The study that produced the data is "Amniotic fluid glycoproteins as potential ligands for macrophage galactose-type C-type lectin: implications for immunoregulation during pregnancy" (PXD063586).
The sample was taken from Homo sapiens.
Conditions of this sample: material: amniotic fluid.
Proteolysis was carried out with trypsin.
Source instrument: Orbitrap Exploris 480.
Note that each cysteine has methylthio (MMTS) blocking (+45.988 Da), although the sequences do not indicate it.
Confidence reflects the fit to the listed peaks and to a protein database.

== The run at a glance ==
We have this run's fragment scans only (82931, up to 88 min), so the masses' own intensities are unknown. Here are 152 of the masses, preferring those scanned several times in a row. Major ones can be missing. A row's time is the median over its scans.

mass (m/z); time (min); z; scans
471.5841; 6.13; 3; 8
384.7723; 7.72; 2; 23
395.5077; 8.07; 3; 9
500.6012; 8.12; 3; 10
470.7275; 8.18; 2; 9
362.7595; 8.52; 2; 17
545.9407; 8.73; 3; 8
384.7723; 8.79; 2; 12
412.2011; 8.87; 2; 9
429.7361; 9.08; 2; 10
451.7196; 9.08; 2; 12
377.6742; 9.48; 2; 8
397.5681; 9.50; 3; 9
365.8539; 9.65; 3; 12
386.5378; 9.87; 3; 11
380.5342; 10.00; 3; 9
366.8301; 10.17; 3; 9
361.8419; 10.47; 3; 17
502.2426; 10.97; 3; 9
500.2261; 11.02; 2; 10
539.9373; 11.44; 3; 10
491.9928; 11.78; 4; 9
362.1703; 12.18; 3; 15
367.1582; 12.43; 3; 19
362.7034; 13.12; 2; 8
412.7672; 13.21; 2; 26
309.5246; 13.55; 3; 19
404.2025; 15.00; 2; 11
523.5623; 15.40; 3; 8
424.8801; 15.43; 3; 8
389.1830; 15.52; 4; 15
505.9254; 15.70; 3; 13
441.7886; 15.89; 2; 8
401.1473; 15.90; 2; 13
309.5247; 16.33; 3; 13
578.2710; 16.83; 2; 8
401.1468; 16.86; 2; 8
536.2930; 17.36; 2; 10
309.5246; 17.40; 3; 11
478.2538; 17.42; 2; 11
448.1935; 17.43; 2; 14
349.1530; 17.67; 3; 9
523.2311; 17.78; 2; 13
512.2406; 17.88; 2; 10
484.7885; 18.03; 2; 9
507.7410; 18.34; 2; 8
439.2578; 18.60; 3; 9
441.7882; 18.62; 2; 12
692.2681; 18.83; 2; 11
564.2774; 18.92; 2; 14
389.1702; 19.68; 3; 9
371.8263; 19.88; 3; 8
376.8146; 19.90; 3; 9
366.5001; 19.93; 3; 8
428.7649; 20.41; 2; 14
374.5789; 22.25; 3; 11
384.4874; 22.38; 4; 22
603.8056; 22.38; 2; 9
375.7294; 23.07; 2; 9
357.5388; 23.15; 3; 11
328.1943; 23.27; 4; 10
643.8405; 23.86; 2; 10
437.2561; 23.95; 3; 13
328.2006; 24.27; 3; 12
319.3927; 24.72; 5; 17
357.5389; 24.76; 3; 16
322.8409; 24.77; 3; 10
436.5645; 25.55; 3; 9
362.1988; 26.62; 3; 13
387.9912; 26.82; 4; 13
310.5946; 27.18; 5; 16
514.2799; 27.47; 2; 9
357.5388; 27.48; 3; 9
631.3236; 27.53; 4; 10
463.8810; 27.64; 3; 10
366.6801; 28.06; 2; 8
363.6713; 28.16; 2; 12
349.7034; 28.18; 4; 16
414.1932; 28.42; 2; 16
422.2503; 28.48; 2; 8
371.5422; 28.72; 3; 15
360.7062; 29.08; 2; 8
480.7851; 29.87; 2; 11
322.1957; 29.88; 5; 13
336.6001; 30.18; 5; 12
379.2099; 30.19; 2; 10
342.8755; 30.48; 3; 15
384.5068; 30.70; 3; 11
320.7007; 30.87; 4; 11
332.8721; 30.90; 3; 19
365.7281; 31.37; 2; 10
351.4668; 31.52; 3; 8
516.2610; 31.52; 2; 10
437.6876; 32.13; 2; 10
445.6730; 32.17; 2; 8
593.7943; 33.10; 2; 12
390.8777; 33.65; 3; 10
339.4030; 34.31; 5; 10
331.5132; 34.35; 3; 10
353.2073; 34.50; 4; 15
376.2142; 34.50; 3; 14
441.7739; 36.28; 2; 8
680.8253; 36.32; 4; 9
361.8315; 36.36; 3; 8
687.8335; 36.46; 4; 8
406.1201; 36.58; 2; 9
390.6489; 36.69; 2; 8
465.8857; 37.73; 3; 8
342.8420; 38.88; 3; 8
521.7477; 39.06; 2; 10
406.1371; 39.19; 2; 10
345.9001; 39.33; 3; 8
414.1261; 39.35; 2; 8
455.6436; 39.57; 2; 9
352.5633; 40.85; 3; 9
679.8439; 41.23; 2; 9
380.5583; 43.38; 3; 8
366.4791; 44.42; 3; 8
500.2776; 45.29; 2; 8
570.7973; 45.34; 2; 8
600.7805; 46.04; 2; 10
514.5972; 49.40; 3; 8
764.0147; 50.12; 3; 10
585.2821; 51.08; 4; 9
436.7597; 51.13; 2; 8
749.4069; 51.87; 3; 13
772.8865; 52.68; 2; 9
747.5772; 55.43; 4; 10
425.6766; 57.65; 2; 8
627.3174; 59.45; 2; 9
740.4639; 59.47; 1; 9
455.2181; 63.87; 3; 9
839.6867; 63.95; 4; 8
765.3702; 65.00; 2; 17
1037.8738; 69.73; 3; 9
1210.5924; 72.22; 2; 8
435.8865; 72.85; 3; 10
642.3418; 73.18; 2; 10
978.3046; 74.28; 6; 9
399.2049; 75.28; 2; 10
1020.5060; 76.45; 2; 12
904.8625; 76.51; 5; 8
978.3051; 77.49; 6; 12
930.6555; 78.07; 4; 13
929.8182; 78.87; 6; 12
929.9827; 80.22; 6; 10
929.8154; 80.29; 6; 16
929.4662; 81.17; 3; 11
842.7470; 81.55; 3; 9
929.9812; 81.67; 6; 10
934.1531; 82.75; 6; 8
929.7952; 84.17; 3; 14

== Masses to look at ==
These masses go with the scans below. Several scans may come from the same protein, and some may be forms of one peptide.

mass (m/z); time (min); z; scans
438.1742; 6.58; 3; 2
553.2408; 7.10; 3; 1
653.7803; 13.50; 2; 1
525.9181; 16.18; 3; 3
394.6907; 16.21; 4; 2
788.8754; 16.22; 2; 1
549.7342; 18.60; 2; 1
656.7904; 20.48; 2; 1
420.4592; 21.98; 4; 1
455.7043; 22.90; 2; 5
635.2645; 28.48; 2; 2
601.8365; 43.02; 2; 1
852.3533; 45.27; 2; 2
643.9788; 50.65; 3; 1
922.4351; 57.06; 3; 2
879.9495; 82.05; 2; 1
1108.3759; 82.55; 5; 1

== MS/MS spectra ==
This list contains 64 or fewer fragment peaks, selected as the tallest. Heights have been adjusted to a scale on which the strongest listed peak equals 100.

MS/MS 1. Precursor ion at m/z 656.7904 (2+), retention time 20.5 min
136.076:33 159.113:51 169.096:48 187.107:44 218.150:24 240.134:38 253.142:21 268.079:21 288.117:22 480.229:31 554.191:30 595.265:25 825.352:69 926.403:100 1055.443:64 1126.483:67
Labelled peaks: y2+ 218.150, y4+ 480.229, y5+ 595.265, y7+ 825.352, y8+ 926.403, y9+ 1055.443, y10+ 1126.483, b2+ 187.107, b2-H2O+ 169.096, b3-H2O+ 240.134, a2+ 159.113
Rank 1: VSAETTEDCIAK
Conf.: 99%

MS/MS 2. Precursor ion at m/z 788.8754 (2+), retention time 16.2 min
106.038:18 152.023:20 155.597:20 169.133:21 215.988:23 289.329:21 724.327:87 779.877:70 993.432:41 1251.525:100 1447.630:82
Labelled peaks: y8+ 993.432, y10+ 1251.525, y12+ 1447.630, y12++ 724.327
Rank 1: KPVEEYANCHLAR picked at isotope +1
Conf.: 85%

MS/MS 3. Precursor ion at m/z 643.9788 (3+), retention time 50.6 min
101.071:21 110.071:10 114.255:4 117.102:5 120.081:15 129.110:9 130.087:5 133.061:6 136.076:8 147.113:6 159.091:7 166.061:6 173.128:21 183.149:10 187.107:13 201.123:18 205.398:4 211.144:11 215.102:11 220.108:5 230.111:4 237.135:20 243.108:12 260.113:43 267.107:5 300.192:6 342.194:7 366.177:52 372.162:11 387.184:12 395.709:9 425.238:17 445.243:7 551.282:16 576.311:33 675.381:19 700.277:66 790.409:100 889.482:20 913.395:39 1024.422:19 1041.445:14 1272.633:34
Labelled peaks: y1+ 147.113, y4+ 551.282, y5+ 700.277, y7+ 913.395, y8+ 1041.445, b2+ 237.135, b3+ 366.177, b5+ 576.311, b6+ 675.381, b7+ 790.409, b7++ 395.709, b8+ 889.482, b8++ 445.243, y1-NH3+ 130.087, y3-NH3+ 387.184, y8-NH3+ 1024.422, PL-CO internal 183.149, VD-CO internal 187.107, PL internal 211.144, VD internal 215.102, QN internal 243.108, HE internal 267.107, PLVD internal 425.238, imm Q 101.071, imm H 110.071, imm F 120.081
Rank 1: VHEPLVDVQNVCFQEK
Conf.: 99%

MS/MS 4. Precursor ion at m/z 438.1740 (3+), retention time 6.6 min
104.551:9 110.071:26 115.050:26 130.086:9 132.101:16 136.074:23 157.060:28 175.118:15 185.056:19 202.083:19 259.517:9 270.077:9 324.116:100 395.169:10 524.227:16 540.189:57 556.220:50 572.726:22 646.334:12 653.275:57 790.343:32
Labelled peaks: y1+ 175.118, y2+ 324.116, y4+ 540.189, y5+ 653.275, y6+ 790.343, y9++ 556.220, b2+ 202.083, b2-NH3+ 185.056, imm H 110.071
Rank 1: SNSSM[Oxidation]HITDCR
Conf.: 99%

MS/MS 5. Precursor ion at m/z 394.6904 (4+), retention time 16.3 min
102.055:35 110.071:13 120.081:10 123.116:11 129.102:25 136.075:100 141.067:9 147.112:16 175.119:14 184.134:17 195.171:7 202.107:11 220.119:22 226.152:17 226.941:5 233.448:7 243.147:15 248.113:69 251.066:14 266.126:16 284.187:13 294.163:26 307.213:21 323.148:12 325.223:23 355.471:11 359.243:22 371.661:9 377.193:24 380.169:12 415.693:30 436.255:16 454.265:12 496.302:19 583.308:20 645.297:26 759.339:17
Labelled peaks: y1+ 175.119, y3+ 359.243, y4+ 496.302, y5+ 645.297, y5++ 323.148, y6+ 759.339, y6++ 380.169, y7++ 415.693, b2+ 226.152, b3+ 325.223, b4+ 454.265, b5+ 583.308, y6-NH3++ 371.661, b3-H2O+ 307.213, b4-H2O+ 436.255, imm E 102.055, imm H 110.071, imm Y 136.075
Rank 1: KPVEEYANCHLAR
Conf.: 99%

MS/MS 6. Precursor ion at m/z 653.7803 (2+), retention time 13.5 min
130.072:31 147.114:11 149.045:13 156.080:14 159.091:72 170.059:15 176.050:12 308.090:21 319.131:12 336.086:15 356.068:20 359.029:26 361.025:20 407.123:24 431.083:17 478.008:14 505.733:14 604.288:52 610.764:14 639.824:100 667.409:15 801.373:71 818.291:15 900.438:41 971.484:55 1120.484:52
Labelled peaks: y1+ 147.114, y7+ 801.373, y9+ 971.484, y10+ 1120.484, b2+ 336.086, b3+ 407.123, a2+ 308.090, imm W 159.091
Rank 1: WCAVSEHEATK
Conf.: 99%

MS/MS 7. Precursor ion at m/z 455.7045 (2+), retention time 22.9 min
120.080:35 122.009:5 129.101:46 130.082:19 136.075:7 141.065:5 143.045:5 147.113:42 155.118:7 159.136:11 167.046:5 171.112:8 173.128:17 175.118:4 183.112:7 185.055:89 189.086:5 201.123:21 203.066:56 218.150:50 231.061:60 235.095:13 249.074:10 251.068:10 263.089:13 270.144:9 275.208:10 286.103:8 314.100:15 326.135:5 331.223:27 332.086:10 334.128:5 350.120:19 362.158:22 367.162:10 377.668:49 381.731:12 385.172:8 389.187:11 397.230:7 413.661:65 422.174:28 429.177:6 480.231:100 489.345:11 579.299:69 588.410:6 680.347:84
Labelled peaks: y1+ 147.113, y2+ 218.150, y4+ 480.231, y5+ 579.299, y6+ 680.347, b2+ 231.061, y1-H2O+ 129.101, y2-NH3+ 201.123, y7-H2O++ 389.187, b3-H2O+ 314.100, a2+ 203.066, CL-CO internal 235.095, VC internal 249.074, CL internal 263.089, CLA internal 334.128, TVC internal 350.120, VCL internal 362.158
Rank 1: DDTVCLAK
Conf.: 98%

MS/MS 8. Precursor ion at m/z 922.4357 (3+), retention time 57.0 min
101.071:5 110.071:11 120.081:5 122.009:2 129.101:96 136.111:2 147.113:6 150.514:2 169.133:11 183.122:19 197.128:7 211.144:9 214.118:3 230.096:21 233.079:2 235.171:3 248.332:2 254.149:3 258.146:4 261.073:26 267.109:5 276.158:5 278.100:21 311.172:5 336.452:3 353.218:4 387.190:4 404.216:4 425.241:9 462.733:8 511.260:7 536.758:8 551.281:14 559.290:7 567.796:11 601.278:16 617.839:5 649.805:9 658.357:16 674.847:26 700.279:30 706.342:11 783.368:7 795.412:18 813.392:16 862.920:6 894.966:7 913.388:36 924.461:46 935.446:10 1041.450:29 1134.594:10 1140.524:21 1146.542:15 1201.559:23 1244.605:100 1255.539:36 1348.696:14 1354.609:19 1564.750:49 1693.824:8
Compared with scan 3, this peptide measures about 835.37 Da heavier. Shared peaks include scan 3's y1+, y4+, y5+, y7+ and y8+. Moved by the same mass, divided by the ion's charge: scan 3's b3+ to 1201.559 (b10+ here), b7++ to 813.392 (b14++ here), b8++ to 862.920 (b15++ here).
Labelled peaks: y1+ 147.113, y2+ 276.158, y3+ 404.216, y4+ 551.281, y5+ 700.279, y7+ 913.388, y8+ 1041.450, y9+ 1140.524, y10+ 1255.539, y11+ 1354.609, y13+ 1564.750, y19++ 1146.542, y21++ 1244.605, b2+ 278.100, b8+ 935.446, b9++ 536.758, b10+ 1201.559, b10++ 601.278, b11++ 649.805, b12++ 706.342, b14++ 813.392, b15++ 862.920, y1-H2O+ 129.101, y2-H2O+ 258.146, y3-NH3+ 387.190, b2-NH3+ 261.073, a1+ 122.009, PV-CO internal 169.133, PV internal 197.128, PL internal 211.144, VN internal 214.118, HE internal 267.109, PVN internal 311.172, PLVD internal 425.241, PVNTF internal 559.290, PVNTFV internal 658.357, imm Q 101.071, imm H 110.071, imm F 120.081
Rank 1: CKPVNTFVHEPLVDVQNVCFQEK
Conf.: 99%

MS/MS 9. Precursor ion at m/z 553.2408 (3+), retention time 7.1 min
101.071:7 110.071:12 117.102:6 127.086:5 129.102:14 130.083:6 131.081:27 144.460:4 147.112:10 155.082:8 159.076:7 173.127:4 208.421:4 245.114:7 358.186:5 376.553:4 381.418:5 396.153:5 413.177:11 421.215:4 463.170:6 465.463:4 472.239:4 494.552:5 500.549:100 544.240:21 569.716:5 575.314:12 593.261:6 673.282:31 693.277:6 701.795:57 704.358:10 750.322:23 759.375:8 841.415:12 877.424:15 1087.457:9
Labelled peaks: y1+ 147.112, y6+ 575.314, y7+ 704.358, y8+ 841.415, y8++ 421.215, y10+ 1087.457, y10++ 544.240, y13++ 673.282, y14++ 701.795, y15++ 750.322, y15+++ 500.549, b2+ 159.076, y1-H2O+ 129.102, y14-NH3++ 693.277, a2+ 131.081, PG-CO internal 127.086, PG internal 155.082, PGSGN internal 413.177, imm Q 101.071, imm H 110.071
Rank 1: SAPGSGNPCHEASAAQK
Conf.: 99%

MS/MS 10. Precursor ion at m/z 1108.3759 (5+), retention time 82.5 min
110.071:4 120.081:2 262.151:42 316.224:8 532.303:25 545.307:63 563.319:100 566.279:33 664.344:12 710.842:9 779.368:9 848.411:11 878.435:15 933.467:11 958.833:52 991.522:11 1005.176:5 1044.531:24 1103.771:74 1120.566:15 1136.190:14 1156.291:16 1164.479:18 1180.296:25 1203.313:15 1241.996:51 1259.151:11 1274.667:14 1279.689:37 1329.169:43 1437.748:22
Labelled peaks: no assignments
Rank 1: unknown

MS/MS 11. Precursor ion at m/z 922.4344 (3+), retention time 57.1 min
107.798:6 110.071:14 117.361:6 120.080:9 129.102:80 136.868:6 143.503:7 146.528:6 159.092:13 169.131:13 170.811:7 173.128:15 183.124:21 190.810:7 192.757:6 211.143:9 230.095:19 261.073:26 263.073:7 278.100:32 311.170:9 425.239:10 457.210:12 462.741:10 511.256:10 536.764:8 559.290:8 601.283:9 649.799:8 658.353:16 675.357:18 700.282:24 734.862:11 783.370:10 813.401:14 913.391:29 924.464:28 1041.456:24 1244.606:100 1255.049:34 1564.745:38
The same precursor as scan 8 and at about the same time. The peaks in common include scan 8's b10++, b11++, b14++, y5+, y7+, y8+, y13+ and y21++.
Labelled peaks: y5+ 700.282, y7+ 913.391, y8+ 1041.456, y13+ 1564.745, y21++ 1244.606, b2+ 278.100, b9++ 536.764, b10++ 601.283, b11++ 649.799, b14++ 813.401, y1-H2O+ 129.102, b2-NH3+ 261.073, PL internal 211.143, PVN internal 311.170, PLVD internal 425.239, PVNTF internal 559.290, PVNTFV internal 658.353, imm H 110.071, imm F 120.080
Rank 1: CKPVNTFVHEPLVDVQNVCFQEK
Conf.: 90%

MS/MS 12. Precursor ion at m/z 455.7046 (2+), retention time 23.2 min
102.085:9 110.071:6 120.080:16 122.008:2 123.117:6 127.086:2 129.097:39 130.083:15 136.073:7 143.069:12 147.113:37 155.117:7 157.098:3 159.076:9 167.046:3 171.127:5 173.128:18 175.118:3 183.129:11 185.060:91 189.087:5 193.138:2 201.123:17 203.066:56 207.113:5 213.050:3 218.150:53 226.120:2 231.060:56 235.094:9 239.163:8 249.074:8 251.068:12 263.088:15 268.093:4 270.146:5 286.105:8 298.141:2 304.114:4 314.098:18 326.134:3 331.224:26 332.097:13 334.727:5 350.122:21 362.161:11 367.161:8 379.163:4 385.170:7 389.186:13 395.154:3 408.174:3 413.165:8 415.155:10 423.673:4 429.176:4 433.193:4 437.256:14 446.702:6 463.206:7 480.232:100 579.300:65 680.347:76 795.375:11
The same precursor as scan 7 and at about the same time. The peaks in common include scan 7's b2+, y1+, y2+, y4+, y5+ and y6+.
Labelled peaks: y1+ 147.113, y2+ 218.150, y4+ 480.232, y5+ 579.300, y6+ 680.347, y7+ 795.375, b2+ 231.060, y2-NH3+ 201.123, y4-NH3+ 463.206, y7-H2O++ 389.186, b2-H2O+ 213.050, b3-H2O+ 314.098, b4-H2O+ 413.165, a2+ 203.066, a3+ 304.114, precursor-H2O++ 446.702, CL-CO internal 235.094, VC internal 249.074, CL internal 263.088, TVC internal 350.122, VCLA internal 433.193
Rank 1: DDTVCLAK
Conf.: 99%

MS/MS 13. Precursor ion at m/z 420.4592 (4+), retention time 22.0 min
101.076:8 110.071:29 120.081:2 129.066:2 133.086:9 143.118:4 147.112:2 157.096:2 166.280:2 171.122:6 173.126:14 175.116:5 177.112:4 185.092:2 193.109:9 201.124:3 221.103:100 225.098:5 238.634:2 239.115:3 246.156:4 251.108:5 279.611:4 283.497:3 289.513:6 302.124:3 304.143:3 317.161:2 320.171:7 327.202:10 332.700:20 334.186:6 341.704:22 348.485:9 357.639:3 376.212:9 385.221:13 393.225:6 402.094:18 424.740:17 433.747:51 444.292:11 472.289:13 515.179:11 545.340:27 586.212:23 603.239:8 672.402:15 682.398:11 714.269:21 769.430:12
Labelled peaks: y1+ 175.116, y2+ 246.156, y4+ 444.292, y5+ 545.340, y6+ 682.398, y6++ 341.704, y7+ 769.430, y7++ 385.221, y8++ 433.747, b3+ 402.094, b4+ 515.179, b5+ 586.212, b6+ 714.269, b6++ 357.639, y6-H2O++ 332.700, y7-H2O++ 376.212, y8-H2O++ 424.740, PS-CO internal 157.096, PS internal 185.092, TV internal 201.124, HT-H2O internal 221.103, SH internal 225.098, HT internal 239.115, imm H 110.071
Rank 1: DCHLAQVPSHTVVAR
Conf.: 99%

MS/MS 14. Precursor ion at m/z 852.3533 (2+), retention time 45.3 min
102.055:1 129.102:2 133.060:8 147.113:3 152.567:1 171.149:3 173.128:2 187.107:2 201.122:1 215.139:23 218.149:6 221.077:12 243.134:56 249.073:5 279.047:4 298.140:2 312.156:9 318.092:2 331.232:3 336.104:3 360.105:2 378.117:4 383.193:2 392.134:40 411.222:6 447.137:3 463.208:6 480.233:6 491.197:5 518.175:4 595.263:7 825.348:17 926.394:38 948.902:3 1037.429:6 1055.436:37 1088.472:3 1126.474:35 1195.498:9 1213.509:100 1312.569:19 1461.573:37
Compared with scan 1, this peptide measures about 391.13 Da heavier. Shared peaks include that scan's y2+, y4+, y5+, y7+, y8+, y9+ and y10+.
Labelled peaks: y1+ 147.113, y2+ 218.149, y3+ 331.232, y4+ 480.233, y5+ 595.263, y7+ 825.348, y8+ 926.394, y9+ 1055.436, y10+ 1126.474, y11+ 1213.509, y12+ 1312.569, y13+ 1461.573, b2+ 243.134, b3+ 392.134, b4+ 491.197, y1-H2O+ 129.102, y2-NH3+ 201.122, y4-NH3+ 463.208, y9-H2O+ 1037.429, y11-H2O+ 1195.498, a2+ 215.139, VS internal 187.107, CV-CO internal 221.077, CV internal 249.073, EC internal 279.047, CVS-H2O internal 318.092, CVS internal 336.104, ECV-H2O internal 360.105, ECV internal 378.117, imm E 102.055
Rank 1: IECVSAETTEDCIAK
Conf.: 99%

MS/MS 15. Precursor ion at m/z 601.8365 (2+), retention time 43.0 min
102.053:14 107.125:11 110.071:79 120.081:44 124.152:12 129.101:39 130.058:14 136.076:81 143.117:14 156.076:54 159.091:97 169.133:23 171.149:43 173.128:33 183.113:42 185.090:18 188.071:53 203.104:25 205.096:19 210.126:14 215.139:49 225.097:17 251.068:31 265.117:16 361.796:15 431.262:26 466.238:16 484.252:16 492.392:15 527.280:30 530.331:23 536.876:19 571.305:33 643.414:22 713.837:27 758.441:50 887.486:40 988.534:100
Labelled peaks: y4+ 431.262, y5+ 530.331, y6+ 643.414, y7+ 758.441, y8+ 887.486, y9+ 988.534, b2+ 215.139
Rank 1: LTTEDLVNLGK
Conf.: 95%

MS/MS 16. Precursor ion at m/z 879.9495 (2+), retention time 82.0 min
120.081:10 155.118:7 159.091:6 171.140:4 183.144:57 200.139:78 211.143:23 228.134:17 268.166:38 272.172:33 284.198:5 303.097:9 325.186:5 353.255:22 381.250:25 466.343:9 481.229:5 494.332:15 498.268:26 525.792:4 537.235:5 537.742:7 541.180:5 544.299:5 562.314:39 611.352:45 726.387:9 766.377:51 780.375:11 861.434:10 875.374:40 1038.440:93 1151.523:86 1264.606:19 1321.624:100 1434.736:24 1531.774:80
Labelled peaks: y2+ 272.172, y4+ 498.268, y5+ 611.352, y6+ 726.387, y7+ 875.374, y8+ 1038.440, y9+ 1151.523, y10+ 1264.606, y11+ 1321.624, y12+ 1434.736, y13+ 1531.774, y13++ 766.377, b2+ 228.134, b3+ 325.186, a2+ 200.139, IP internal 211.143, PIG internal 268.166, IGL internal 284.198, IPIG internal 381.250, PIGLL internal 494.332, LYCD internal 541.180
Rank 1: NIPIGLLYCDLPEPR
Conf.: 99%

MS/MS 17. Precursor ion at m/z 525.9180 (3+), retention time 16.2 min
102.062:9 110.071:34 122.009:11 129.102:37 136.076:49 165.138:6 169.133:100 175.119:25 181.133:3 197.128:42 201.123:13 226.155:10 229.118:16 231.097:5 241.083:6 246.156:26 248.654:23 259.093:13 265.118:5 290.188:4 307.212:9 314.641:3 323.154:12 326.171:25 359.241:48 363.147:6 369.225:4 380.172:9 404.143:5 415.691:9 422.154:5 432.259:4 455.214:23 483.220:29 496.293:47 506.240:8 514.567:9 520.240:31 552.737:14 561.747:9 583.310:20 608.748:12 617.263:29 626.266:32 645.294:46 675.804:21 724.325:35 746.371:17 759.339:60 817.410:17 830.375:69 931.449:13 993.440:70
Same neutral mass as scan 5, at another charge and at about the same time. Recurring here: that scan's y1+, y3+, y4+, y5+, y5++, y6+, y6++ and y7++.
Labelled peaks: y1+ 175.119, y2+ 246.156, y3+ 359.241, y4+ 496.293, y4++ 248.654, y5+ 645.294, y5++ 323.154, y6+ 759.339, y6++ 380.172, y7+ 830.375, y7++ 415.691, y8+ 993.440, y9++ 561.747, y10++ 626.266, y11++ 675.804, y12++ 724.325, y12+++ 483.220, b2+ 226.155, b5+ 583.310, b6+ 746.371, b7+ 817.410, b8+ 931.449, y5-NH3++ 314.641, y9-H2O++ 552.737, y10-H2O++ 617.263, b3-H2O+ 307.212, precursor-NH3+++ 520.240, PV-CO internal 169.133, PV internal 197.128, VE-CO internal 201.123, VE internal 229.118, EE-CO internal 231.097, EE-H2O internal 241.083, EE internal 259.093, PVE internal 326.171, EEY-H2O internal 404.143, EEY internal 422.154, PVEE internal 455.214, imm H 110.071, imm Y 136.076
Rank 1: KPVEEYANCHLAR
Conf.: 99%

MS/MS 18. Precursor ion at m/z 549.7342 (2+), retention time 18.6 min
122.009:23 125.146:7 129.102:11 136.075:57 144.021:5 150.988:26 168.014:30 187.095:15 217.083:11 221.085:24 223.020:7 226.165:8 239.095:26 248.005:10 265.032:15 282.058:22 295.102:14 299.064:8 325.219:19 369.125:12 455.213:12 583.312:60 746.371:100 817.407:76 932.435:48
Relative to scan 17, this peptide measures about 477.28 Da lighter. Shared peaks include scan 17's b5+, b6+ and b7+. Shifted by that mass: that scan's y5+ to 168.014 (y1+ here), y6+ to 282.058 (y2+ here).
Labelled peaks: y1+ 168.014, y2+ 282.058, b3+ 325.219, b5+ 583.312, b6+ 746.371, b7+ 817.407, y2-NH3+ 265.032, PVEE internal 455.213, imm Y 136.075
Rank 1: KPVEEYANC
Conf.: 99%

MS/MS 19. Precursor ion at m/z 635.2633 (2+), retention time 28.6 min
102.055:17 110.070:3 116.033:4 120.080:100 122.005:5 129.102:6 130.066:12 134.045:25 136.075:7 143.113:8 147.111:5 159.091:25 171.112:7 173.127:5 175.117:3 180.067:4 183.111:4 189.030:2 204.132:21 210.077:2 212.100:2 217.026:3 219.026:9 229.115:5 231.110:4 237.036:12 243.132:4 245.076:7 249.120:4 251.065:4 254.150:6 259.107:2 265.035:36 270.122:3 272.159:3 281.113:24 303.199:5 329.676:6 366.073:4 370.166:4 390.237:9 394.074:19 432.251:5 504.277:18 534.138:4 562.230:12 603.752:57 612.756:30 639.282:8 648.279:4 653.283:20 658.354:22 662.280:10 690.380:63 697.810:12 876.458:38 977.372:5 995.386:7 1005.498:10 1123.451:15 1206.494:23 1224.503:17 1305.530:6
Labelled peaks: y1+ 147.111, y2+ 204.132, y3+ 303.199, y4+ 390.237, y5+ 504.277, y7+ 690.380, y8+ 876.458, y9+ 1005.498, b2+ 265.035, b3+ 394.074, y1-H2O+ 129.102, a2+ 237.036, a3+ 366.073, imm E 102.055, imm W 159.091
Rank 1: CDEWSVNSVGK
Conf.: 99%

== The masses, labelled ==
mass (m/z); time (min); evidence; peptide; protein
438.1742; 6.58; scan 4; SNSSM[Oxidation]HITDCR; RNASE1
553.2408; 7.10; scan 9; SAPGSGNPCHEASAAQK; DCD, a contaminant
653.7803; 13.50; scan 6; WCAVSEHEATK; TF
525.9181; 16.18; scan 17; KPVEEYANCHLAR; TF
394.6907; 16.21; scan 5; KPVEEYANCHLAR; TF
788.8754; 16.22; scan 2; KPVEEYANCHLAR picked at isotope +1; TF
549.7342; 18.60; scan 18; KPVEEYANC; TF
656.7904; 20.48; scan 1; VSAETTEDCIAK; TF
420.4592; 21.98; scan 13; DCHLAQVPSHTVVAR; TF
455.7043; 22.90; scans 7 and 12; DDTVCLAK; TF
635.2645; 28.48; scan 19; CDEWSVNSVGK; TF
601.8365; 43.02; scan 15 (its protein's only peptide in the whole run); LTTEDLVNLGK; HAL (rests on one peptide)
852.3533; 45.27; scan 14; IECVSAETTEDCIAK; TF
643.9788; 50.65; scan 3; VHEPLVDVQNVCFQEK; RNASE1
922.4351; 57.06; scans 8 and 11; CKPVNTFVHEPLVDVQNVCFQEK; RNASE1
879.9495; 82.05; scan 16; NIPIGLLYCDLPEPR; TF
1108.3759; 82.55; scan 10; unlabelled; -

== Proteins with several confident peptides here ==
- Scans 1, 2, 5, 6, 7, 12, 13, 14, 16, 17, 18 and 19: 9 peptides of Serotransferrin (TF, P02787). These scans cover residues 27-37, 148-162, 259-273, 374-399, 588-600 and 652-659 of its 698 residues.
- Scans 3, 4, 8 and 11: 3 peptides of Ribonuclease pancreatic (RNASE1, P07998). These scans cover residues 68-90 and 103-113 of its 156 residues.